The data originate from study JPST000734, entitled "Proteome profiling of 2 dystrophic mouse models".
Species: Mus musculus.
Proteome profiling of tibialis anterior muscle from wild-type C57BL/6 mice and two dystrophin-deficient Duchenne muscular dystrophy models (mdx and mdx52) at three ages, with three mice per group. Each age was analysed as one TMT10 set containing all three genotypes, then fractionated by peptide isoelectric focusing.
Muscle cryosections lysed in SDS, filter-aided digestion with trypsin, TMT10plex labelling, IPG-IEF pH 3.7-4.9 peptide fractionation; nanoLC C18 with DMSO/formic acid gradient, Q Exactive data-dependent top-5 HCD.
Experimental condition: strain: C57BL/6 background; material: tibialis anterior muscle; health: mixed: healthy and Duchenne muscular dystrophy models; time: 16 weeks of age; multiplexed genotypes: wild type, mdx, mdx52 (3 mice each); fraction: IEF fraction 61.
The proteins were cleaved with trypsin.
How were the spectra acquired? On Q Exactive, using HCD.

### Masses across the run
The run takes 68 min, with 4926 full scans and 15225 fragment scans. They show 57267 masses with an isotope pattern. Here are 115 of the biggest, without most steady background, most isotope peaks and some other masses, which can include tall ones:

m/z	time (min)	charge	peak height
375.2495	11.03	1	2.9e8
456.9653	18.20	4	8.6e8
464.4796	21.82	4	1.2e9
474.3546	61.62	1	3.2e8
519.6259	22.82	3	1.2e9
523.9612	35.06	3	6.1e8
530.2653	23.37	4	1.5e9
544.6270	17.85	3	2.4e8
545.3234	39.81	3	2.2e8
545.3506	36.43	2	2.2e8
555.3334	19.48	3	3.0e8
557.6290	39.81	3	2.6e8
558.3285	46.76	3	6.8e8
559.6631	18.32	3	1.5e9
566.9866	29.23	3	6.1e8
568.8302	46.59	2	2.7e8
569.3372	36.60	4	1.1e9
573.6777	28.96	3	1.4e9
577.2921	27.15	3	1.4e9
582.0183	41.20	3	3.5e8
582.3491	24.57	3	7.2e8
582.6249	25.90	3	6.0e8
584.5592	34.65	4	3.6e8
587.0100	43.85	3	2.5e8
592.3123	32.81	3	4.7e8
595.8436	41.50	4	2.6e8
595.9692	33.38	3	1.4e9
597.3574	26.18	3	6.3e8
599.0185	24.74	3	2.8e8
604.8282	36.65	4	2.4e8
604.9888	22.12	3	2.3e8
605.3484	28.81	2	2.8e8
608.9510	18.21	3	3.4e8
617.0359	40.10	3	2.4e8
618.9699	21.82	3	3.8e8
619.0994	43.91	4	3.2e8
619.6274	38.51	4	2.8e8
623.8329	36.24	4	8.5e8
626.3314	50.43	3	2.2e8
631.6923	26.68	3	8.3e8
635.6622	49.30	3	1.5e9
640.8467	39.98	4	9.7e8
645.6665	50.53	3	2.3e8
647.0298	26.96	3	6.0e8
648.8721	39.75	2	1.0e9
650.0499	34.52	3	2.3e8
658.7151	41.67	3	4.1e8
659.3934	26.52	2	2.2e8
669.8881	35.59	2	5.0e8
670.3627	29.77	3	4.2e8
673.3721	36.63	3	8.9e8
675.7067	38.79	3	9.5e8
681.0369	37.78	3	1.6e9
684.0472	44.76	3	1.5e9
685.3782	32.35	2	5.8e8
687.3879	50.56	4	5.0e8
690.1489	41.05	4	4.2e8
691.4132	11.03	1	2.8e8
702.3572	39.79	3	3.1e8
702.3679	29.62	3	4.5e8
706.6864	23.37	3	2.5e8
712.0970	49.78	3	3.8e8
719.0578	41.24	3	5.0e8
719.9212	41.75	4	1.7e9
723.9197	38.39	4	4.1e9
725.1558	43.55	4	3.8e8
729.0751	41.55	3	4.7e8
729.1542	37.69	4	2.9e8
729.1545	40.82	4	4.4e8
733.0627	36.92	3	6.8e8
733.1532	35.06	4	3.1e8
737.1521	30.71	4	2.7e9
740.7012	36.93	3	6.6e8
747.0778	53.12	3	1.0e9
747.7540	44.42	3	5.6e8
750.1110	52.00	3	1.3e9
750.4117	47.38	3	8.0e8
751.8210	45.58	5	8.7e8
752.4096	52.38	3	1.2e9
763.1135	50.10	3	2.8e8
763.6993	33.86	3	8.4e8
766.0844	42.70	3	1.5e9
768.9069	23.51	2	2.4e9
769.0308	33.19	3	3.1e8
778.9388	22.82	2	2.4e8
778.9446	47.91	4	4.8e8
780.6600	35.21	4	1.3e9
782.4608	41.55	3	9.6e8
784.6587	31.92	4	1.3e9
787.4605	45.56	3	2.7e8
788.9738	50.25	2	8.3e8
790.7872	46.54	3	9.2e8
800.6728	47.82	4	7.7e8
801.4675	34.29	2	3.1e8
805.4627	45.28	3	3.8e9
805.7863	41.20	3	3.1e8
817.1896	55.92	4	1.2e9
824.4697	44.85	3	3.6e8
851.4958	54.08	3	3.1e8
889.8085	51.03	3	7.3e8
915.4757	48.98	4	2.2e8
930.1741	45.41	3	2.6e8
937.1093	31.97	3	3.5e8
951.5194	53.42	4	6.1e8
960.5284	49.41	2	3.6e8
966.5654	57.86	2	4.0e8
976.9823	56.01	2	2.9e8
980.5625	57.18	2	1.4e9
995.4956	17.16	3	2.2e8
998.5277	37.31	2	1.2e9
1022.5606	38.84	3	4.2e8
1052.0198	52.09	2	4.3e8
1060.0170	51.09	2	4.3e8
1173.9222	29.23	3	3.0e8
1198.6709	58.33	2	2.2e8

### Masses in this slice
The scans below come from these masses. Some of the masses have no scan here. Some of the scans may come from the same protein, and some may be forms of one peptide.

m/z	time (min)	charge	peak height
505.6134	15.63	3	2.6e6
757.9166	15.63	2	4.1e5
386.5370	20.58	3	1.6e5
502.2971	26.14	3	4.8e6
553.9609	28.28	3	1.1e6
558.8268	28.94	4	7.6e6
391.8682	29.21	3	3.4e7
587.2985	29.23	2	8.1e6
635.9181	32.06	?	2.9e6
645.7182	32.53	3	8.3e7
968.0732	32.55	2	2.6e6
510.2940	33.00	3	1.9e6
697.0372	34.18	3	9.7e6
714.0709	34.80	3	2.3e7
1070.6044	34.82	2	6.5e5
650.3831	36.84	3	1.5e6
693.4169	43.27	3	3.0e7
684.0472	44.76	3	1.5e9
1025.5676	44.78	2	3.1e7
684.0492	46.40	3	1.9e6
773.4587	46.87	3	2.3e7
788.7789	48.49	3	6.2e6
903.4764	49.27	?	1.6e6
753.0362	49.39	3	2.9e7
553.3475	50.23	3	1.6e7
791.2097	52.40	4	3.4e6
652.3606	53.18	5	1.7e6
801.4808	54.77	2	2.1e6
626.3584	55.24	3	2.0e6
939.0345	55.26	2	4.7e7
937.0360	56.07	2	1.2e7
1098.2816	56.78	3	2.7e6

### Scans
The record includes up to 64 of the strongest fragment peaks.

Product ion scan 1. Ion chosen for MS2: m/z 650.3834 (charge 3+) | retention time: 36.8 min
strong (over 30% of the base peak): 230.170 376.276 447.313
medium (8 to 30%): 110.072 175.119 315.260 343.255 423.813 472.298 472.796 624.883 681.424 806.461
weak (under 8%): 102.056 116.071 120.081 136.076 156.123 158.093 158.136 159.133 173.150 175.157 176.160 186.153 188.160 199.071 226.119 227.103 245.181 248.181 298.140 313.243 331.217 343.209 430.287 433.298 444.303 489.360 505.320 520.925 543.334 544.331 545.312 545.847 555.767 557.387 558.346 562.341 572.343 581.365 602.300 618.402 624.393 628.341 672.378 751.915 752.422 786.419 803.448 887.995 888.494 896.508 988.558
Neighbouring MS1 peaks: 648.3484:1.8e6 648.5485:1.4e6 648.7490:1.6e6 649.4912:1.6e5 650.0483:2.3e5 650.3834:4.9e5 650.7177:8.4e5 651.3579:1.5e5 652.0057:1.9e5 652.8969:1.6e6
Top hit: (+229.16)-IEAQ(+0.98)NK(+229.16)PFDAK(+229.16) (0.90); else (+229.16)-IEAQN(+0.98)K(+229.16)PFDAK(+229.16) (0.10)
Protein: Myosin-4 (Myh4, Q5SX39) (or a close relative)
Fragment annotation for the first candidate: 102.056 [imm(E)]; 120.081 [imm(F)]; 230.170 [whole tag]; 315.260 [a(1)]; 343.255 [b(1)]; 376.276 [y(1)]; 430.287 [y(2)-17]; 444.303 [a(2)]; 447.313 [y(2)]; 472.298 [b(2)]; 543.334 [b(3)]; 544.331 [y(3)-18]; 545.312 [y(3)-17]; 562.341 [y(3)]; 572.343 [b(6)^2]; 672.378 [b(4)]; 751.915 [b(9)^2]; 752.422 [b(9)^2+i]; 786.419 [b(5)]; 806.461 [y(5)]

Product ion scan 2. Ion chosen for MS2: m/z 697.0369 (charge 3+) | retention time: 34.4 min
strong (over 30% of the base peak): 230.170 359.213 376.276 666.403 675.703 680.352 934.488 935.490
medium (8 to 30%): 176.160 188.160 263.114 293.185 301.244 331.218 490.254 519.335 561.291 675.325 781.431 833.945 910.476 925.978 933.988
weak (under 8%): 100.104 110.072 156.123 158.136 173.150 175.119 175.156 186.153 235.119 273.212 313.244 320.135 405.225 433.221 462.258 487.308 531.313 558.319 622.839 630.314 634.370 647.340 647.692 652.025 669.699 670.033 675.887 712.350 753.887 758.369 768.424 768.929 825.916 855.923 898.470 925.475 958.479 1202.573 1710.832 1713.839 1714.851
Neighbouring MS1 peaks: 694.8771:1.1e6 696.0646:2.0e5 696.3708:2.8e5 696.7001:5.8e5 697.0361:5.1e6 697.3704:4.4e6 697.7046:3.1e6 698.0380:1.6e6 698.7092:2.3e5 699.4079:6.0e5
Top hit: (+229.16)-EMANM(+15.99)K(+229.16)EDFE(+14.02)K(+229.16) (0.90)
Protein: Myosin-4 (Myh4, Q5SX39)
Fragment annotation: 230.170 [whole tag]; 331.218 [a(1)]; 359.213 [b(1)]; 376.276 [y(1)]; 462.258 [a(2)]; 490.254 [b(2)]; 519.335 [y(2)]; 561.291 [b(3)]; 634.370 [y(6)^2]; 666.403 [y(3)]; 675.703 [precursor-64^3]; 712.350 [b(8)^2]; 758.369 [b(5)-64]; 781.431 [y(4)]; 910.476 [y(5)]; 1713.839 [b(10)]; 1714.851 [b(10)+i]

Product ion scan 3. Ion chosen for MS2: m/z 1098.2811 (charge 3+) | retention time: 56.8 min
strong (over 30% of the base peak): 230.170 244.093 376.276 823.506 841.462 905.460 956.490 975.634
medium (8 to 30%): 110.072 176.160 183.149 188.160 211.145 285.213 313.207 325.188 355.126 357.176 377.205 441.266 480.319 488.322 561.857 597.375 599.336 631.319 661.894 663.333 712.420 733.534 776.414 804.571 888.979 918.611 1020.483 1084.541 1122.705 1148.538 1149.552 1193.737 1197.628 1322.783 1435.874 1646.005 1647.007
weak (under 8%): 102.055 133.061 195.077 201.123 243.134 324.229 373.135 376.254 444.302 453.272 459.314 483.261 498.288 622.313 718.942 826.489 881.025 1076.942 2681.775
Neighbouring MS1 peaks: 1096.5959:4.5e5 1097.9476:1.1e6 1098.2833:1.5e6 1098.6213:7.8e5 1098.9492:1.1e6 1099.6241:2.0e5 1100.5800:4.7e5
Top hit: (+229.16)-M(+15.99)QGTLEDQIISANPLLEAFGNAK(+229.16)TVR picked at isotope +2 (0.55); else something unlisted (0.45)
Protein: Myosin-4 (Myh4, Q5SX39) (or a close relative), if the peptide is right
Fragment annotation: 102.055 [imm(E)]; 230.170 [whole tag]; 377.205 [b(1)]; 441.266 [b(2)-64]; 498.288 [b(3)-64]; 599.336 [b(4)-64]; 663.333 [b(4)]; 712.420 [b(5)-64]; 776.414 [b(5)]; 841.462 [b(6)-64]; 905.460 [b(6)]; 956.490 [b(7)-64]; 1020.483 [b(7)]; 1084.541 [b(8)-64]; 1148.538 [b(8)]; 1197.628 [b(9)-64]

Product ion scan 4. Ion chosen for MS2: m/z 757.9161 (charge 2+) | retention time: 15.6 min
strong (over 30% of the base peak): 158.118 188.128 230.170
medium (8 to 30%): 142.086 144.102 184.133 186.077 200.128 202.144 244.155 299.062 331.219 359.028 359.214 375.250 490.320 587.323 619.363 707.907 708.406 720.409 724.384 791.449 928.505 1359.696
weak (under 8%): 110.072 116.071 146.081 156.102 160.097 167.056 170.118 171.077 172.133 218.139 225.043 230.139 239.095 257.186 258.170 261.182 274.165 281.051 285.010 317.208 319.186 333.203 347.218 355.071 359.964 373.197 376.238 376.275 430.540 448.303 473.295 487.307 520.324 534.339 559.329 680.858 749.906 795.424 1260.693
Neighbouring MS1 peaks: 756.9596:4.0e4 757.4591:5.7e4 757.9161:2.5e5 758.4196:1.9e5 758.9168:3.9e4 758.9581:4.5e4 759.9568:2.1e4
Top hit: (+229.16)-EK(+100.02)HATENK(+229.16) (0.90)
Protein: Myosin-4 (Myh4, Q5SX39) (or a close relative)
Fragment annotation: 110.072 [imm(H)]; 230.170 [whole tag]; 331.219 [a(1)]; 359.214 [b(1)]; 376.275 [y(1)]; 473.295 [y(2)-17]; 490.320 [y(2)]; 559.329 [a(2)]; 587.323 [b(2)]; 619.363 [y(3)]; 720.409 [y(4)]; 724.384 [b(3)]; 791.449 [y(5)]; 795.424 [b(4)]; 928.505 [y(6)]

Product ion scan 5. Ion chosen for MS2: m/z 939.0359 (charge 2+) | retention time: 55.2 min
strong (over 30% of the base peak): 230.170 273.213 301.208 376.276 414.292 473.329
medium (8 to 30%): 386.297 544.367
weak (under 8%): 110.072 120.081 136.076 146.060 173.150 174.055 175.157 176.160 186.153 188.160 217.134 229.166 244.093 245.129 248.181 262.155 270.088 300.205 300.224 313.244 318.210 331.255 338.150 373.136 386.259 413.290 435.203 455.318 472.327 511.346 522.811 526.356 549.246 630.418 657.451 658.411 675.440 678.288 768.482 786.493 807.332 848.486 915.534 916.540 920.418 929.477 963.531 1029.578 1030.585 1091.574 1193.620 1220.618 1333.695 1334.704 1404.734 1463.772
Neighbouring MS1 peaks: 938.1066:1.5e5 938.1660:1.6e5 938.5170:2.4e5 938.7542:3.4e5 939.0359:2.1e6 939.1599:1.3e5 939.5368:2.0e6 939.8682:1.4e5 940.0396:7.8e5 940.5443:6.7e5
Top hit: (+229.16)-ALPFW(+3.99)NEEIAPK(+229.16) (0.90)
Protein: Phosphoglycerate mutase 2 (Pgam2, O70250)
Fragment annotation: 120.081 [imm(F)]; 217.134 [int(PF-28)]; 230.170 [whole tag]; 244.093 [int(NE)]; 245.129 [int(PF)]; 273.213 [a(1)]; 301.208 [b(1)]; 338.150 [int(FW(+3.99))]; 373.136 [int(NEE)]; 376.276 [y(1)]; 386.297 [a(2)]; 414.292 [b(2)]; 435.203 [int(PFW(+3.99))]; 455.318 [y(2)-18]; 473.329 [y(2)]; 511.346 [b(3)]; 526.356 [y(3)-18]; 544.367 [y(3)]; 549.246 [int(PFW(+3.99)N)]; 630.418 [a(4)]; 657.451 [y(4)]; 658.411 [b(4)]; 678.288 [int(PFW(+3.99)NE)]; 768.482 [y(5)-18]; 786.493 [y(5)]; 807.332 [int(PFW(+3.99)NEE)]; 848.486 [b(5)]; 915.534 [y(6)]; 1029.578 [y(7)]; 1030.585 [y(7)+i]; 1091.574 [b(7)]; 1220.618 [b(8)]; 1333.695 [b(9)]; 1334.704 [b(9)+i]; 1404.734 [b(10)]; 1463.772 [y(10)]

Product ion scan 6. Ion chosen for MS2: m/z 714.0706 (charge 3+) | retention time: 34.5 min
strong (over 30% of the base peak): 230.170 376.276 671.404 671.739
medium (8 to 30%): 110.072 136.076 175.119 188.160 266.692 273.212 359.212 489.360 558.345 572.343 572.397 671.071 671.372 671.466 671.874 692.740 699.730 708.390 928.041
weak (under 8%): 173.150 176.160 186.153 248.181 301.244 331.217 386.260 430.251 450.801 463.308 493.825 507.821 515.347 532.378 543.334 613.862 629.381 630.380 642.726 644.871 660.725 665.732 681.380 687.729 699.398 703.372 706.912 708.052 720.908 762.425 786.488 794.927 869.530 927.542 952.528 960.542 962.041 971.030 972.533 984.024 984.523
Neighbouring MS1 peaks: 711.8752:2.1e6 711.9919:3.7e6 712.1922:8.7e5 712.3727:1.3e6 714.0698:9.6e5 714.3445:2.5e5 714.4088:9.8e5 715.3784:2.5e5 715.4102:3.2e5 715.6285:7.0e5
Top hit: (+229.16)-EALK(+229.16)NEM(+15.99)DVM(+15.99)IK(+229.16) (0.99)
Protein: Inositol monophosphatase 1 (Impa1, O55023)
Fragment annotation: 230.170 [whole tag]; 331.217 [a(1)]; 359.212 [b(1)]; 376.276 [y(1)]; 430.251 [b(2)]; 450.801 [b(4)^2]; 489.360 [y(2)]; 507.821 [b(5)^2]; 543.334 [b(3)]; 572.343 [b(6)^2]; 572.397 [y(3)-64]; 671.466 [y(4)-64]; 692.740 [precursor-64^3]; 703.372 [b(8)^2]; 708.390 [precursor-17^3]; 786.488 [y(5)-64]

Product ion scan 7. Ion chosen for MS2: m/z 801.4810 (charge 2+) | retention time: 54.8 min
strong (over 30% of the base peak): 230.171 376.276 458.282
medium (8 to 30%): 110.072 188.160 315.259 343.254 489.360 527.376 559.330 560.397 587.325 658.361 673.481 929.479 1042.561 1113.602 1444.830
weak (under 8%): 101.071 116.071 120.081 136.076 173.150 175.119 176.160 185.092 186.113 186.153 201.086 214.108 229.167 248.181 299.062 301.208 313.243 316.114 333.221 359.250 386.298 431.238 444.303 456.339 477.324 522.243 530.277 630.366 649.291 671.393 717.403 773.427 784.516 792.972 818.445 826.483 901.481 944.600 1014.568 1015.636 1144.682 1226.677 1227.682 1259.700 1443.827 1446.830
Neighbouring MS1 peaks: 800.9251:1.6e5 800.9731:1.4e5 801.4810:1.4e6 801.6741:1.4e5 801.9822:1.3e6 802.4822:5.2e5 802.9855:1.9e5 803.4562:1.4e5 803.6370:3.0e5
Top hit: (+229.16)-LDEAE(+14.02)QLALK(+229.16) (0.45); else (+229.16)-LDEAE(+14.02)QIALK(+229.16) (0.45)
Protein: Myosin-4 (Myh4, Q5SX39) (or a close relative)
Fragment annotation for the first candidate: 101.071 [imm(Q)]; 201.086 [int(EA)]; 230.171 [whole tag]; 315.259 [a(1)]; 316.114 [int(DEA)]; 343.254 [b(1)]; 359.250 [y(1)-17]; 376.276 [y(1)]; 458.282 [b(2)]; 489.360 [y(2)]; 559.330 [a(3)]; 560.397 [y(3)]; 587.325 [b(3)]; 630.366 [a(4)]; 658.361 [b(4)]; 673.481 [y(4)]; 784.516 [y(5)-17]; 792.972 [precursor-17^2]; 901.481 [a(6)]; 929.479 [b(6)]; 944.600 [y(6)]; 1014.568 [a(7)]; 1015.636 [y(7)]; 1042.561 [b(7)]; 1113.602 [b(8)]; 1144.682 [y(8)]; 1226.677 [b(9)]; 1227.682 [b(9)+i]; 1259.700 [y(9)]

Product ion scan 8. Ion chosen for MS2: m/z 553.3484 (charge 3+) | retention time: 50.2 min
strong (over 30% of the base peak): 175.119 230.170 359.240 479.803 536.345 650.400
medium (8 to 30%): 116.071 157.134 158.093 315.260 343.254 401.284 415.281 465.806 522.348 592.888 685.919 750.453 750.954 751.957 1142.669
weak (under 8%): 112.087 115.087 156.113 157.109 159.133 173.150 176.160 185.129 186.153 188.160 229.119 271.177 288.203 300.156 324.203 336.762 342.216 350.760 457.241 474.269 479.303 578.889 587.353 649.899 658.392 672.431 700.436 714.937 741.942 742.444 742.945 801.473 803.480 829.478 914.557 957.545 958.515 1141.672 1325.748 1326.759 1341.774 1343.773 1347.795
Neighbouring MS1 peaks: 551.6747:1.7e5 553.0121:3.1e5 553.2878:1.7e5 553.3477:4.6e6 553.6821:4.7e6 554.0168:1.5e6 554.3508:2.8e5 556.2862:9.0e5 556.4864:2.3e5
Top hit: (+229.16)-LK(+229.16)EELIDAIR (0.99)
Protein: Protein enabled homolog (Enah, Q03173)
Fragment annotation: 112.087 [imm(R-17)]; 157.109 [y(1)-18]; 157.134 [int(AI-28)]; 158.093 [y(1)-17]; 175.119 [y(1)]; 185.129 [int(AI)]; 229.119 [int(ID)]; 230.170 [whole tag]; 271.177 [y(2)-17]; 288.203 [y(2)]; 300.156 [int(IDA)]; 315.260 [a(1)]; 342.216 [y(3)-17]; 343.254 [b(1)]; 350.760 [b(2)^2]; 359.240 [y(3)]; 415.281 [b(3)^2]; 457.241 [y(4)-17]; 474.269 [y(4)]; 479.803 [b(4)^2]; 536.345 [b(5)^2]; 587.353 [y(5)]; 592.888 [b(6)^2]; 650.400 [b(7)^2]; 658.392 [y(9)^2]; 685.919 [b(8)^2]; 700.436 [y(6)]; 829.478 [y(7)]; 958.515 [y(8)]

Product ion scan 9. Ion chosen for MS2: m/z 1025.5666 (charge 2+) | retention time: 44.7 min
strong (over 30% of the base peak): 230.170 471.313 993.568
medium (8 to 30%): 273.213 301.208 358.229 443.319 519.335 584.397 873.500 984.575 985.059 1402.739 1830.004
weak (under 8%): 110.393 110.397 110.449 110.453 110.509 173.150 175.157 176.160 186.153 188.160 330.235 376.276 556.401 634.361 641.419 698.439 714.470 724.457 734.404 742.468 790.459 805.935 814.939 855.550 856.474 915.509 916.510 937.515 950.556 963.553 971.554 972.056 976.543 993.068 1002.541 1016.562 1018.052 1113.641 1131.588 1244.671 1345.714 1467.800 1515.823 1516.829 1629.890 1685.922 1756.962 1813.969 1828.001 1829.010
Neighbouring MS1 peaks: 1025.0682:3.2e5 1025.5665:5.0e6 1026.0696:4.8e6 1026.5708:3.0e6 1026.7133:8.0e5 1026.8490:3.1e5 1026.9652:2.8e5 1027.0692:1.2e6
Top hit: (+229.16)-AGLLGTLEEM(+15.99)RDE(+14.02)K(+229.16) (0.90)
Protein: Myosin-4 (Myh4, Q5SX39)
Fragment annotation: 230.170 [whole tag]; 273.213 [a(1)]; 301.208 [b(1)]; 330.235 [a(2)]; 358.229 [b(2)]; 376.276 [y(1)]; 443.319 [a(3)]; 471.313 [b(3)]; 519.335 [y(2)]; 556.401 [a(4)]; 584.397 [b(4)]; 634.361 [y(3)]; 641.419 [b(5)]; 714.470 [a(6)]; 724.457 [b(6)-18]; 742.468 [b(6)]; 790.459 [y(4)]; 855.550 [b(7)]; 873.500 [y(5)-64]; 993.568 [precursor-64^2]; 1002.541 [y(6)-64]; 1016.562 [precursor-18^2]; 1113.641 [b(9)]; 1131.588 [y(7)-64]; 1244.671 [y(8)-64]; 1345.714 [y(9)-64]; 1402.739 [y(10)-64]; 1467.800 [b(12)-64]; 1515.823 [y(11)-64]; 1516.829 [y(11)-64+i]; 1685.922 [y(13)-64]

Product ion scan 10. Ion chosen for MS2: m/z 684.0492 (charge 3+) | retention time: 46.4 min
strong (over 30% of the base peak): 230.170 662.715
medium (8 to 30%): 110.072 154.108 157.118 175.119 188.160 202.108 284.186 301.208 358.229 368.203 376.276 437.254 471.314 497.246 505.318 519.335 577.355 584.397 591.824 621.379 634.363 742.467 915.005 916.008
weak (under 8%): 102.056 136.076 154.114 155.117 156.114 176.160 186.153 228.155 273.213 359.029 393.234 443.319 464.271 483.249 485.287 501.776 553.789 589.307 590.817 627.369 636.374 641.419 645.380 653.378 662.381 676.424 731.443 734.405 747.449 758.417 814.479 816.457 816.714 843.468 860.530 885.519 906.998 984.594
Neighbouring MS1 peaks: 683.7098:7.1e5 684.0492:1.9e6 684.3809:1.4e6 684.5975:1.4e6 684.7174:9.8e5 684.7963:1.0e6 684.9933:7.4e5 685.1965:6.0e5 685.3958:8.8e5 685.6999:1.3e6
Same neutral mass as scan 9, at another charge, but 2 min later. The peaks in common include scan 9's b(2), b(3), b(4), b(5), b(6), y(1), y(2) and y(3).
Top hit: (+229.16)-AGLLGTLEEM(+15.99)RDE(+14.02)K(+229.16) (0.85); else something unlisted (0.15)
Protein: Myosin-4 (Myh4, Q5SX39)
Fragment annotation: 102.056 [imm(E)]; 230.170 [whole tag]; 273.213 [a(1)]; 301.208 [b(1)]; 358.229 [b(2)]; 376.276 [y(1)]; 443.319 [a(3)]; 471.314 [b(3)]; 519.335 [y(2)]; 584.397 [b(4)]; 634.363 [y(3)]; 641.419 [b(5)]; 662.715 [precursor-64^3]; 742.467 [b(6)]; 984.594 [b(8)]

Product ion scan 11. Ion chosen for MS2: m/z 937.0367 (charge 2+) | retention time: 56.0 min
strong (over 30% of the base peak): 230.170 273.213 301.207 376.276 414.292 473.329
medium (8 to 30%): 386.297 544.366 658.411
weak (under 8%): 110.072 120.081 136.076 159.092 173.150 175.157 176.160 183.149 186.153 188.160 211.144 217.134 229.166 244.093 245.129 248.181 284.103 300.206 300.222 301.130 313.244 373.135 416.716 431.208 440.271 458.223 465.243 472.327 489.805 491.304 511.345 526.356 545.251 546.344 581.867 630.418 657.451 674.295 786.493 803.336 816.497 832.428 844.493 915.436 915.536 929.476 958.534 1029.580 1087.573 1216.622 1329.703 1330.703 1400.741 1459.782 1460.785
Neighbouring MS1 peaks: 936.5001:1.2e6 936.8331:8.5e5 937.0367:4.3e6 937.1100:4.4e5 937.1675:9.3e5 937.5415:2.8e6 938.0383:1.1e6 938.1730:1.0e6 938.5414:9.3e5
Against scan 5, the neutral mass is about 4.00 Da lighter. Recurring here: scan 5's b(4), y(1), y(2), y(3), y(4), y(5), y(6) and y(7). Moved by the same mass: that scan's b(5) to 844.493, b(7) to 1087.573, b(8) to 1216.622, b(9) to 1329.703, b(10) to 1400.741.
Top hit: (+229.16)-ALPFWNEEIAPK(+229.16) (0.99)
Protein: Phosphoglycerate mutase 2 (Pgam2, O70250)
Fragment annotation: 120.081 [imm(F)]; 159.092 [imm(W)]; 183.149 [int(LP-28)]; 211.144 [int(LP)]; 217.134 [int(PF-28)]; 230.170 [whole tag]; 244.093 [int(NE)]; 245.129 [int(PF)]; 273.213 [a(1)]; 301.130 [int(WN)]; 301.207 [b(1)]; 373.135 [int(NEE)]; 376.276 [y(1)]; 386.297 [a(2)]; 414.292 [b(2)]; 431.208 [int(PFW)]; 473.329 [y(2)]; 511.345 [b(3)]; 526.356 [y(3)-18]; 544.366 [y(3)]; 545.251 [int(PFWN)]; 630.418 [a(4)]; 657.451 [y(4)]; 658.411 [b(4)]; 674.295 [int(PFWNE)]; 786.493 [y(5)]; 803.336 [int(PFWNEE)]; 816.497 [a(5)]; 844.493 [b(5)]; 915.536 [y(6)]; 958.534 [b(6)]; 1029.580 [y(7)]; 1087.573 [b(7)]; 1216.622 [b(8)]; 1329.703 [b(9)]; 1330.703 [b(9)+i]; 1400.741 [b(10)]; 1459.782 [y(10)]; 1460.785 [y(10)+i]

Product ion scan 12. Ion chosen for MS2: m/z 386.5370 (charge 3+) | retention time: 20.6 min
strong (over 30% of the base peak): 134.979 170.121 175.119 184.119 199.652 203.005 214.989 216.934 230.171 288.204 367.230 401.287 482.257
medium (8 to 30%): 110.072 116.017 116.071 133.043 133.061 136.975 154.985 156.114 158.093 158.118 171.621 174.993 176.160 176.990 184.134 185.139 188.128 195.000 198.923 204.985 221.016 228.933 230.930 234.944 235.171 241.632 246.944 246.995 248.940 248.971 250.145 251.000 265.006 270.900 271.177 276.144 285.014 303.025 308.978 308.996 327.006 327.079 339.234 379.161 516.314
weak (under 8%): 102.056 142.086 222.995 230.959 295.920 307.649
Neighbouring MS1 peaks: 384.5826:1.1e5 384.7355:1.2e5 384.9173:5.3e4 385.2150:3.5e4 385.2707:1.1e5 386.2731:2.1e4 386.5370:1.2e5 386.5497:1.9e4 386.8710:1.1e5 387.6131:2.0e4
Top hit: (+229.16)-HDC(+57.02)DLLR (0.99)
Protein: Myosin-4 (Myh4, Q5SX39) (or a close relative)
Fragment annotation: 110.072 [imm(H)]; 133.043 [imm(C(cam))]; 158.093 [y(1)-17]; 175.119 [y(1)]; 184.119 [b(1)^2]; 230.171 [whole tag]; 241.632 [b(2)^2]; 250.145 [y(4)-17^2]; 271.177 [y(2)-17]; 288.204 [y(2)]; 339.234 [a(1)]; 367.230 [b(1)]; 379.161 [b(4)^2]; 401.287 [y(3)]; 482.257 [b(2)]; 516.314 [y(4)]

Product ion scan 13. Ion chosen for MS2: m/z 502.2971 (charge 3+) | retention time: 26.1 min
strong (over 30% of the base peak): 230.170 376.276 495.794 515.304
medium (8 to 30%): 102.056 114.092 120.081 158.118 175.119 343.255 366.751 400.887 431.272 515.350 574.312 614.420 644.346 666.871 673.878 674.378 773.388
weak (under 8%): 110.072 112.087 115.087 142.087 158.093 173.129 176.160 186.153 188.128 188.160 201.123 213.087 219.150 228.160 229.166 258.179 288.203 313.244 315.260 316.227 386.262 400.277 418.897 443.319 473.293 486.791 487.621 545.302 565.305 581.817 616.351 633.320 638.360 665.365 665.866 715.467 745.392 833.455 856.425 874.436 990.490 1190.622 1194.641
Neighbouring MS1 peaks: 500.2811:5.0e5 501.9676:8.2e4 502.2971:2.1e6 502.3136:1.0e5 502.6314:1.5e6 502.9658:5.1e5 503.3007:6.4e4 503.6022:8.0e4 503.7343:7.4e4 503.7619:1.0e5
Top hit: (+229.16)-LGDEETVRK(+229.16) (0.99)
Protein: Phosphoglycerate mutase 2 (Pgam2, O70250) (or a close relative)
Fragment annotation: 102.056 [imm(E)]; 112.087 [imm(R-17)]; 173.129 [int(TV-28)]; 201.123 [int(TV)]; 230.170 [whole tag]; 258.179 [y(2)-17^2]; 315.260 [a(1)]; 316.227 [y(3)^2]; 343.255 [b(1)]; 366.751 [y(4)^2]; 376.276 [y(1)]; 400.277 [b(2)]; 431.272 [y(5)^2]; 486.791 [y(6)-18^2]; 495.794 [y(6)^2]; 515.304 [b(3)]; 515.350 [y(2)-17]; 565.305 [b(8)^2]; 581.817 [y(8)^2]; 614.420 [y(3)-17]; 616.351 [a(4)]; 644.346 [b(4)]; 715.467 [y(4)-17]; 745.392 [a(5)]; 773.388 [b(5)]; 856.425 [b(6)-18]; 874.436 [b(6)]

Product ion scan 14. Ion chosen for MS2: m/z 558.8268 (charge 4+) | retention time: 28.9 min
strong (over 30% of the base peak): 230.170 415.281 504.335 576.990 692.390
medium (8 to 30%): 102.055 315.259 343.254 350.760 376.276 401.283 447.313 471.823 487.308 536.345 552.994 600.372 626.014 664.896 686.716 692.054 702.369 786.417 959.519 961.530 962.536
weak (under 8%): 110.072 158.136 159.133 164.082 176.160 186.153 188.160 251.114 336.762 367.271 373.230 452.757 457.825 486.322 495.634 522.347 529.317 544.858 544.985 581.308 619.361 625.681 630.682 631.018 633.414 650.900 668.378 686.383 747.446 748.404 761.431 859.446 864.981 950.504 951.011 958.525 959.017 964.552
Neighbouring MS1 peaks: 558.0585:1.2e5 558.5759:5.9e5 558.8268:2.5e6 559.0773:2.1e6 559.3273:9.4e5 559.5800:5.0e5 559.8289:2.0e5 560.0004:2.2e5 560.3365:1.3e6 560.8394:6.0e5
Top hit: (+229.16)-IK(+229.16)ELEQEREDQK(+229.16) (0.99)
Protein: Survival of motor neuron-related-splicing factor 30 (Smndc1, Q8BGT7)
Fragment annotation: 102.055 [imm(E)]; 230.170 [whole tag]; 315.259 [a(1)]; 343.254 [b(1)]; 350.760 [b(2)^2]; 376.276 [y(1)]; 415.281 [b(3)^2]; 452.757 [y(5)^2]; 471.823 [b(4)^2]; 486.322 [y(2)-18]; 487.308 [y(2)-17]; 495.634 [b(8)^3]; 504.335 [y(2)]; 536.345 [b(5)^2]; 576.990 [b(10)^3]; 581.308 [y(7)^2]; 600.372 [b(6)^2]; 619.361 [y(3)]; 630.682 [y(11)^3]; 631.018 [y(11)^3+i]; 664.896 [b(7)^2]; 702.369 [y(9)^2]; 748.404 [y(4)]; 864.981 [b(10)^2]

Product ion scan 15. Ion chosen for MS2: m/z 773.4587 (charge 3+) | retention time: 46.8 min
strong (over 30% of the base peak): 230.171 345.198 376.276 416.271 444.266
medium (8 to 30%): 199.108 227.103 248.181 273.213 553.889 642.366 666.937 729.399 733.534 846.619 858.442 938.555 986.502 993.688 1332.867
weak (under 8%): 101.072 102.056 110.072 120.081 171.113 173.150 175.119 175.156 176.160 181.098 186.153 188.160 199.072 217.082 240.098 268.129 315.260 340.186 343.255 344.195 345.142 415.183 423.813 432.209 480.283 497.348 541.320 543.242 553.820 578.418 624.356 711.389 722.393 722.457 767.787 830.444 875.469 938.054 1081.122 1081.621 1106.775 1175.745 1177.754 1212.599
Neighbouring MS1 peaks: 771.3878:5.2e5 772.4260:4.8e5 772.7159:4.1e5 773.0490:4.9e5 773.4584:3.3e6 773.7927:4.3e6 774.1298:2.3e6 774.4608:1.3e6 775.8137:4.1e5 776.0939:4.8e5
Top hit: (+229.16)-DVPTSEQPELFLK(+229.16)K(+229.16) (0.99)
Protein: Serine/threonine-protein phosphatase 2A 56 kDa regulatory subunit epsilon isoform (Ppp2r5e, Q61151)
Fragment annotation: 101.072 [imm(Q)]; 102.056 [imm(E)]; 120.081 [imm(F)]; 171.113 [int(PT-28)]; 181.098 [int(PT-18)]; 199.072 [int(SE-18)]; 199.108 [int(PT)]; 217.082 [int(SE)]; 227.103 [int(PE)]; 230.171 [whole tag]; 340.186 [int(PEL)]; 345.142 [int(SEQ)]; 345.198 [b(1)]; 376.276 [y(1)]; 415.183 [int(PTSE)]; 416.271 [a(2)]; 423.813 [y(3)^2]; 444.266 [b(2)]; 497.348 [y(4)^2]; 541.320 [b(3)]; 543.242 [int(PTSEQ)]; 553.889 [y(5)^2]; 624.356 [b(4)-18]; 642.366 [b(4)]; 666.937 [y(7)^2]; 711.389 [b(5)-18]; 722.457 [y(8)-17^2]; 729.399 [b(5)]; 733.534 [y(2)]; 767.787 [precursor-17^3]; 830.444 [a(6)]; 846.619 [y(3)]; 858.442 [b(6)]; 938.054 [y(12)^2]; 938.555 [y(12)^2+i]; 986.502 [b(7)]; 993.688 [y(4)]; 1106.775 [y(5)]; 1212.599 [b(9)]; 1332.867 [y(7)]

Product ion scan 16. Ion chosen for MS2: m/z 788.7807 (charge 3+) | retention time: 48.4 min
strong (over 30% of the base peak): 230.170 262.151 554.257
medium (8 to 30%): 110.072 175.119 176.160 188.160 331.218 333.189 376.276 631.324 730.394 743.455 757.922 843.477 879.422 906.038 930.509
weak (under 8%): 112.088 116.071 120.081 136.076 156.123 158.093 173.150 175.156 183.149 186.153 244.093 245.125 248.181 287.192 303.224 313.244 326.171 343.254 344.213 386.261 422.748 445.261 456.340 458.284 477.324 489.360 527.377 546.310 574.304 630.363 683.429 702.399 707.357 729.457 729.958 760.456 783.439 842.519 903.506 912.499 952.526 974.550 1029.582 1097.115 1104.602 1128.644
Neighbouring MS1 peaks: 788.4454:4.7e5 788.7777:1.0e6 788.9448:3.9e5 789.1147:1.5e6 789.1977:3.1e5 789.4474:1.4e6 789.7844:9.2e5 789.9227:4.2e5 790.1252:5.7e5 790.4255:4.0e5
Top hit: (+229.16)-TNEGVLSVVK(+229.16)PLDYESR (0.99)
Protein: Cadherin-15 (Cdh15, P33146)
Fragment annotation: 112.088 [imm(R-17)]; 136.076 [imm(Y)]; 158.093 [y(1)-17]; 175.119 [y(1)]; 230.170 [whole tag]; 244.093 [int(NE)]; 245.125 [y(2)-17]; 262.151 [y(2)]; 303.224 [a(1)]; 326.171 [int(PLD)]; 331.218 [b(1)]; 445.261 [b(2)]; 546.310 [a(3)]; 554.257 [y(4)]; 574.304 [b(3)]; 631.324 [b(4)]; 683.429 [int(K(+229.16)PLD)]; 702.399 [a(5)]; 730.394 [b(5)]; 743.455 [b(10)^2]; 843.477 [b(6)]; 879.422 [y(7)]; 906.038 [b(13)^2]; 912.499 [b(7)-18]; 930.509 [b(7)]; 1029.582 [b(8)]; 1128.644 [b(9)]

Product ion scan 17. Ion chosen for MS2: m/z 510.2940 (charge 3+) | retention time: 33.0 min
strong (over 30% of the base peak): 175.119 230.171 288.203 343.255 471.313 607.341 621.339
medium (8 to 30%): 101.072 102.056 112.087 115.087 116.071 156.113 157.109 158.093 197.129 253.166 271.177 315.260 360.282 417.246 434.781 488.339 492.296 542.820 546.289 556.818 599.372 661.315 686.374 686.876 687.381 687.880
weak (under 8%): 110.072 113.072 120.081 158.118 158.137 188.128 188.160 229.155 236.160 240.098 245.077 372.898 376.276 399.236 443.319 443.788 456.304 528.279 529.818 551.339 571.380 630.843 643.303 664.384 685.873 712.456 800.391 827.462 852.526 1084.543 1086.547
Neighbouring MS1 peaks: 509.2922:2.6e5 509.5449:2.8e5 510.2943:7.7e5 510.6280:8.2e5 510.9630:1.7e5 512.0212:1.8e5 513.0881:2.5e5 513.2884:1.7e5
Top hit: (+229.16)-LQQLRDEELR (0.99)
Protein: Unconventional myosin-X (Myo10, F8VQB6)
Fragment annotation: 101.072 [imm(Q)]; 102.056 [imm(E)]; 112.087 [imm(R-17)]; 157.109 [y(1)-18]; 158.093 [y(1)-17]; 175.119 [y(1)]; 230.171 [whole tag]; 245.077 [int(DE)]; 271.177 [y(2)-17]; 288.203 [y(2)]; 315.260 [a(1)]; 343.255 [b(1)]; 399.236 [y(3)-18]; 417.246 [y(3)]; 434.781 [b(5)^2]; 443.319 [a(2)]; 471.313 [b(2)]; 492.296 [b(6)^2]; 528.279 [y(4)-18]; 546.289 [y(4)]; 556.818 [b(7)^2]; 571.380 [a(3)]; 599.372 [b(3)]; 621.339 [b(8)^2]; 643.303 [y(5)-18]; 661.315 [y(5)]; 712.456 [b(4)]; 800.391 [y(6)-17]

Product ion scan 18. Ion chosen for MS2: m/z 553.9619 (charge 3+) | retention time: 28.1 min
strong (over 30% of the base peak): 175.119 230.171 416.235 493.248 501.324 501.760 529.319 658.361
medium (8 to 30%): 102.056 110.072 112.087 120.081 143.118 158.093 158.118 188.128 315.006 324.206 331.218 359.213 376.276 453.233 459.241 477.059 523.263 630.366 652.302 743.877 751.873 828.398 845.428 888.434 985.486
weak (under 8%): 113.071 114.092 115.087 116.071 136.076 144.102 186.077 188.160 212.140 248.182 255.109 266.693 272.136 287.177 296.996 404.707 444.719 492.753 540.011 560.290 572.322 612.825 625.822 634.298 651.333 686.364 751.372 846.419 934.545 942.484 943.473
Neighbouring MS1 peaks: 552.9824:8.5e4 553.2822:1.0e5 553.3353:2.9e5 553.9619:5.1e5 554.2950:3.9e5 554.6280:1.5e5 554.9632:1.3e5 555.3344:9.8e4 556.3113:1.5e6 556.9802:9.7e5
Top hit: (+229.16)-EGIEPPRESFNR (0.99)
Protein: mRNA (2'-O-methyladenosine-N(6)-)-methyltransferase (Pcif1, P59114)
Fragment annotation: 102.056 [imm(E)]; 112.087 [imm(R-17)]; 120.081 [imm(F)]; 158.093 [y(1)-17]; 175.119 [y(1)]; 230.171 [whole tag]; 272.136 [y(2)-17]; 331.218 [a(1)]; 359.213 [b(1)]; 404.707 [y(6)^2]; 416.235 [b(2)]; 444.719 [y(7)-17^2]; 453.233 [y(7)^2]; 492.753 [y(8)-18^2]; 493.248 [y(8)-17^2]; 501.324 [a(3)]; 501.760 [y(8)^2]; 523.263 [y(4)]; 529.319 [b(3)]; 612.825 [b(9)^2]; 630.366 [a(4)]; 634.298 [y(5)-18]; 651.333 [y(11)^2]; 652.302 [y(5)]; 658.361 [b(4)]; 686.364 [b(10)^2]; 888.434 [y(7)-17]; 985.486 [y(8)-17]

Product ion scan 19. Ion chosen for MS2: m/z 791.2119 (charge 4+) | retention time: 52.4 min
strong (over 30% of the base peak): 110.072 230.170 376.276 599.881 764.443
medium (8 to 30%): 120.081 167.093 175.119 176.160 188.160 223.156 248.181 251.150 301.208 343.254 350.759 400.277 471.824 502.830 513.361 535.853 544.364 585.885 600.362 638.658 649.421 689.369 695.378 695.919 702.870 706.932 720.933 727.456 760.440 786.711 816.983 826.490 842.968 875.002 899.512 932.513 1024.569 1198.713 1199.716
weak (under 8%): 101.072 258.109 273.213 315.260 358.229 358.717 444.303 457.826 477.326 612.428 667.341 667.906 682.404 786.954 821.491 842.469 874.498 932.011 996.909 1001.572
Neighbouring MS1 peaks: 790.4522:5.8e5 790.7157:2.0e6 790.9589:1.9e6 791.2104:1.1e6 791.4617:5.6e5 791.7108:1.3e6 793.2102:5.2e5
Top hit: (+229.16)-TK(+229.16)LE(+14.02)QQVDDLEGSLEQE(+14.02)K(+229.16)K(+229.16) (0.30); else (+229.16)-TK(+229.16)LE(+14.02)QQVDDLEGSLE(+14.02)QEK(+229.16)K(+229.16) (0.05); else something unlisted (0.65)
Protein: Myosin-4 (Myh4, Q5SX39) (or a close relative), if the peptide is right
Fragment annotation for the first candidate: 101.072 [imm(Q)]; 230.170 [whole tag]; 376.276 [y(1)]; 502.830 [y(4)^2]; 695.919 [y(8)^2]; 760.440 [y(9)^2]; 786.711 [precursor-18^4]; 786.954 [precursor-17^4]; 816.983 [y(10)^2]; 874.498 [y(11)^2]; 875.002 [y(11)^2+i]; 932.011 [y(12)^2]; 932.513 [y(12)^2+i]

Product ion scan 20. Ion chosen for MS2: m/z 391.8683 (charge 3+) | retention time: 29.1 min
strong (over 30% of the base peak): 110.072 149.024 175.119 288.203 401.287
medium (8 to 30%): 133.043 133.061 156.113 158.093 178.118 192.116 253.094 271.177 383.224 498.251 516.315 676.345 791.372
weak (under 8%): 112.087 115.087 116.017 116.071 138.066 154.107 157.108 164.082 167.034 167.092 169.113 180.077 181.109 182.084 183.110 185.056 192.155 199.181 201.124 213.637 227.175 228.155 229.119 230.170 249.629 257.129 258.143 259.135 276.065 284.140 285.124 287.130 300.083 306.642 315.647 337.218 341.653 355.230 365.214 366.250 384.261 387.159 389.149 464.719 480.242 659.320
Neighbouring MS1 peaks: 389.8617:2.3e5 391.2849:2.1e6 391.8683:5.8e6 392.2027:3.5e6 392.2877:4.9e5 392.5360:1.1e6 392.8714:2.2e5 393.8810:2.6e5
Relative to scan 12, the neutral mass is about 15.99 Da heavier. Recurring here: that scan's y(1), y(2), y(3) and y(4). Moved by the same mass, divided by the ion's charge: that scan's b(1) to 383.224, b(1)^2 to 192.116, b(2) to 498.251, b(2)^2 to 249.629, b(4)^2 to 387.159.
Top hit: (+229.16)-H(+15.99)DC(+57.02)DLLR (0.90)
Protein: Myosin-4 (Myh4, Q5SX39) (or a close relative)
Fragment annotation: 110.072 [imm(H)]; 112.087 [imm(R-17)]; 133.043 [imm(C(cam))]; 157.108 [y(1)-18]; 158.093 [y(1)-17]; 175.119 [y(1)]; 192.116 [b(1)^2]; 199.181 [int(LL-28)]; 201.124 [int(DL-28)]; 227.175 [int(LL)]; 229.119 [int(DL)]; 230.170 [whole tag]; 249.629 [b(2)^2]; 271.177 [y(2)-17]; 276.065 [int(DC(+57.02))]; 288.203 [y(2)]; 355.230 [a(1)]; 383.224 [b(1)]; 384.261 [y(3)-17]; 387.159 [b(4)^2]; 389.149 [int(C(+57.02)DL)]; 401.287 [y(3)]; 480.242 [b(2)-18]; 498.251 [b(2)]; 516.315 [y(4)]; 659.320 [y(5)-17]; 676.345 [y(5)]; 791.372 [y(6)]

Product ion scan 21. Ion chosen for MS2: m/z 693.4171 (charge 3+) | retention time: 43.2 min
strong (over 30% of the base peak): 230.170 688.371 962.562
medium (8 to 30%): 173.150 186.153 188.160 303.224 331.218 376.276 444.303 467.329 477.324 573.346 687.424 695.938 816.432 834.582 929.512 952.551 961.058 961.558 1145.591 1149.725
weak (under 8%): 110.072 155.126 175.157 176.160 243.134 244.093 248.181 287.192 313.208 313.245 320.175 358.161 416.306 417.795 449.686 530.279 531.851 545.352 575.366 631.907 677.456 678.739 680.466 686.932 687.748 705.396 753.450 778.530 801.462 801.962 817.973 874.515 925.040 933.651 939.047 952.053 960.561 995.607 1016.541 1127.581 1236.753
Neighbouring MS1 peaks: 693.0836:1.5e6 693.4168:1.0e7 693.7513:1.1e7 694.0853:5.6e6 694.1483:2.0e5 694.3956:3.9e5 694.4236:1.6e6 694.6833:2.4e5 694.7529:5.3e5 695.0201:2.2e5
Top hit: (+229.16)-TLEDQLSEVK(+229.16)TK(+229.16) (0.99)
Protein: Myosin-4 (Myh4, Q5SX39)
Fragment annotation: 230.170 [whole tag]; 243.134 [int(LE)]; 244.093 [int(DQ)]; 303.224 [a(1)]; 331.218 [b(1)]; 358.161 [int(LED)]; 376.276 [y(1)]; 416.306 [a(2)]; 417.795 [y(3)^2]; 444.303 [b(2)]; 467.329 [y(4)^2]; 477.324 [y(2)]; 531.851 [y(5)^2]; 545.352 [a(3)]; 573.346 [b(3)]; 575.366 [y(6)^2]; 631.907 [y(7)^2]; 686.932 [y(8)-18^2]; 687.424 [int(EVK(+229.16)T)]; 688.371 [b(4)]; 695.938 [y(8)^2]; 753.450 [y(9)^2]; 801.462 [b(10)^2]; 801.962 [b(10)^2+i]; 816.432 [b(5)]; 817.973 [y(10)^2]; 834.582 [y(3)]; 874.515 [y(11)^2]; 929.512 [b(6)]; 933.651 [y(4)]; 1016.541 [b(7)]; 1127.581 [b(8)-18]; 1145.591 [b(8)]; 1149.725 [y(6)]

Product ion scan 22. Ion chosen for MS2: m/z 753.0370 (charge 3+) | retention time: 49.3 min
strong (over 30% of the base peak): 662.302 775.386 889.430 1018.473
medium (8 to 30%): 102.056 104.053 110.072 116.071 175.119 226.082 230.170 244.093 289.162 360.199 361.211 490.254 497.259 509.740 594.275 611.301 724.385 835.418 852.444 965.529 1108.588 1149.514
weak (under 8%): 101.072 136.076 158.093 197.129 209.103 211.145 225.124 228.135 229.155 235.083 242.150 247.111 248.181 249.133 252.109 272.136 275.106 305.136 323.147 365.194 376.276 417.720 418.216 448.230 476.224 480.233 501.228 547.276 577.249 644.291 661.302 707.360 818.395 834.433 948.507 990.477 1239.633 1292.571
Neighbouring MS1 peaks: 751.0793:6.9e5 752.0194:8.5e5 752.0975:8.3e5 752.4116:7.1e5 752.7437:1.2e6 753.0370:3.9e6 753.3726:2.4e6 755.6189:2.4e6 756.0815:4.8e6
Top hit: (+229.16)-MEGDLNEME(+14.02)IQLNHANR (0.90)
Protein: Myosin-4 (Myh4, Q5SX39) (or a close relative)
Fragment annotation: 101.072 [imm(Q)]; 102.056 [imm(E)]; 104.053 [imm(M)]; 110.072 [imm(H)]; 158.093 [y(1)-17]; 175.119 [y(1)]; 209.103 [int(HA)]; 226.082 [int(NE-18)]; 228.135 [int(LN)]; 230.170 [whole tag]; 242.150 [int(IQ)]; 244.093 [int(NE)]; 247.111 [int(ME(+14.02)-28)]; 249.133 [y(4)^2]; 252.109 [int(NH)]; 272.136 [y(2)-17]; 275.106 [int(ME(+14.02))]; 289.162 [y(2)]; 323.147 [int(NHA)]; 360.199 [y(3)]; 361.211 [b(1)]; 365.194 [int(LNH)]; 418.216 [y(7)-17^2]; 480.233 [y(4)-17]; 490.254 [b(2)]; 497.259 [y(4)]; 547.276 [b(3)]; 594.275 [y(5)-17]; 611.301 [y(5)]; 644.291 [b(4)-18]; 662.302 [b(4)]; 707.360 [y(6)-17]; 724.385 [y(6)]; 775.386 [b(5)]; 835.418 [y(7)-17]; 852.444 [y(7)]; 889.430 [b(6)]; 948.507 [y(8)-17]; 965.529 [y(8)]; 990.477 [a(7)]; 1018.473 [b(7)]; 1108.588 [y(9)]; 1149.514 [b(8)]; 1239.633 [y(10)]; 1292.571 [b(9)]

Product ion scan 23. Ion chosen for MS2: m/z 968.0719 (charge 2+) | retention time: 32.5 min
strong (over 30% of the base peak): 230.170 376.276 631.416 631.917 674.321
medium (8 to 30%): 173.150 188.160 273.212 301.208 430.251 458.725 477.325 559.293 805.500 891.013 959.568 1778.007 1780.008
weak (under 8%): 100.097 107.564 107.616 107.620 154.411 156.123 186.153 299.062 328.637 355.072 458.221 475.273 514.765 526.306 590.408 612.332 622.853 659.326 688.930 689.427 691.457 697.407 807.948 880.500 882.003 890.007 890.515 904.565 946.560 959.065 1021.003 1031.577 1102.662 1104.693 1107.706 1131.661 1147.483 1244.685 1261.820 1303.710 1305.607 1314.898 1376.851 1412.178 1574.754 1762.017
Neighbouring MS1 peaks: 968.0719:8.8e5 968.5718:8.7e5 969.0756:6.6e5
Top hit: (+229.16)-AEEDK(+229.16)VNTLTK(+229.16) (0.99)
Protein: Myosin-4 (Myh4, Q5SX39) (or a close relative)
Fragment annotation: 230.170 [whole tag]; 273.212 [a(1)]; 301.208 [b(1)]; 376.276 [y(1)]; 430.251 [b(2)]; 477.325 [y(2)]; 559.293 [b(3)]; 590.408 [y(3)]; 622.853 [b(7)^2]; 631.416 [y(7)^2]; 631.917 [y(7)^2+i]; 674.321 [b(4)]; 688.930 [y(8)^2]; 689.427 [y(8)^2+i]; 691.457 [y(4)]; 805.500 [y(5)]; 904.565 [y(6)]; 959.065 [precursor-18^2]; 959.568 [precursor-17^2]; 1031.577 [b(5)]; 1244.685 [b(7)]; 1261.820 [y(7)]; 1376.851 [y(8)]

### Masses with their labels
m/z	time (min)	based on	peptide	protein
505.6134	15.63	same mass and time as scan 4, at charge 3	(+229.16)-EK(+100.02)HATENK(+229.16)	Myh4 (or a close relative)
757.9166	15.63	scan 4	(+229.16)-EK(+100.02)HATENK(+229.16)	Myh4 (or a close relative)
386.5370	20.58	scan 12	(+229.16)-HDC(+57.02)DLLR	Myh4 (or a close relative)
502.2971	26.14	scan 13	(+229.16)-LGDEETVRK(+229.16)	Pgam2 (or a close relative)
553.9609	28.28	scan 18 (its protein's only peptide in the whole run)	(+229.16)-EGIEPPRESFNR	Pcif1 (rests on one peptide)
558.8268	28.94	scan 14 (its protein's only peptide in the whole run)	(+229.16)-IK(+229.16)ELEQEREDQK(+229.16)	Smndc1 (rests on one peptide)
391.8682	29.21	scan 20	(+229.16)-H(+15.99)DC(+57.02)DLLR	Myh4 (or a close relative)
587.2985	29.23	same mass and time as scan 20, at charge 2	(+229.16)-H(+15.99)DC(+57.02)DLLR	Myh4 (or a close relative)
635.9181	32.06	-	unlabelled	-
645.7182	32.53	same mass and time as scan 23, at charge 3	(+229.16)-AEEDK(+229.16)VNTLTK(+229.16)	Myh4 (or a close relative)
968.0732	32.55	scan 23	(+229.16)-AEEDK(+229.16)VNTLTK(+229.16)	Myh4 (or a close relative)
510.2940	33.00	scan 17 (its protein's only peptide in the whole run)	(+229.16)-LQQLRDEELR	Myo10 (rests on one peptide)
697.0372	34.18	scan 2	(+229.16)-EMANM(+15.99)K(+229.16)EDFE(+14.02)K(+229.16)	Myh4
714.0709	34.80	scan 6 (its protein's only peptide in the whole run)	(+229.16)-EALK(+229.16)NEM(+15.99)DVM(+15.99)IK(+229.16)	Impa1 (rests on one peptide)
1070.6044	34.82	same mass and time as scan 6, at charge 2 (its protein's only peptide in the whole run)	(+229.16)-EALK(+229.16)NEM(+15.99)DVM(+15.99)IK(+229.16)	Impa1 (rests on one peptide)
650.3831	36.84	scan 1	(+229.16)-IEAQ(+0.98)NK(+229.16)PFDAK(+229.16) (site uncertain)	Myh4 (or a close relative)
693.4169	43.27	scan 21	(+229.16)-TLEDQLSEVK(+229.16)TK(+229.16)	Myh4
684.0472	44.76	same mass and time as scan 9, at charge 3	(+229.16)-AGLLGTLEEM(+15.99)RDE(+14.02)K(+229.16)	Myh4
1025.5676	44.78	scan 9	(+229.16)-AGLLGTLEEM(+15.99)RDE(+14.02)K(+229.16)	Myh4
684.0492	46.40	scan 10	(+229.16)-AGLLGTLEEM(+15.99)RDE(+14.02)K(+229.16)	Myh4
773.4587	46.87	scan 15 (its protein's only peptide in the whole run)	(+229.16)-DVPTSEQPELFLK(+229.16)K(+229.16)	Ppp2r5e (rests on one peptide)
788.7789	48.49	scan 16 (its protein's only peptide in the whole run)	(+229.16)-TNEGVLSVVK(+229.16)PLDYESR	Cdh15 (rests on one peptide)
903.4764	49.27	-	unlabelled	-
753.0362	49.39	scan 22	(+229.16)-MEGDLNEME(+14.02)IQLNHANR	Myh4 (or a close relative)
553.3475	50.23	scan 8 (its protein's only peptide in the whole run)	(+229.16)-LK(+229.16)EELIDAIR	Enah (rests on one peptide)
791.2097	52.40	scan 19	(+229.16)-TK(+229.16)LE(+14.02)QQVDDLEGSLEQE(+14.02)K(+229.16)K(+229.16) (only a guess)	Myh4 (or a close relative), if the peptide is right
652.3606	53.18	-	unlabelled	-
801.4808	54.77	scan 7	(+229.16)-LDEAE(+14.02)QLALK(+229.16) (I or L uncertain)	Myh4 (or a close relative)
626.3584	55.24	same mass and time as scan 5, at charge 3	(+229.16)-ALPFW(+3.99)NEEIAPK(+229.16)	Pgam2
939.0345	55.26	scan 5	(+229.16)-ALPFW(+3.99)NEEIAPK(+229.16)	Pgam2
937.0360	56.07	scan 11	(+229.16)-ALPFWNEEIAPK(+229.16)	Pgam2
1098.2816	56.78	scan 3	(+229.16)-M(+15.99)QGTLEDQIISANPLLEAFGNAK(+229.16)TVR picked at isotope +2 (uncertain)	Myh4 (or a close relative), if the peptide is right

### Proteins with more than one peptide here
- Scans 1, 2, 4, 7, 9, 10, 12, 20, 21, 22 and 23: 9 peptides of Myosin-4 (Myh4, Q5SX39). These scans cover residues 25-35, 771-784, 852-862, 971-978, 1016-1026, 1255-1266, 1342-1348, 1622-1638 and 1801-1810 of its 1939 residues. 6 of the peptides could also come from a close relative. Scans 3 and 19 may belong here too.
- Scans 5, 11 and 13: 2 peptides of Phosphoglycerate mutase 2 (Pgam2, O70250). These scans cover residues 163-174 and 233-241 of its 253 residues. 1 of the peptides could also come from a close relative.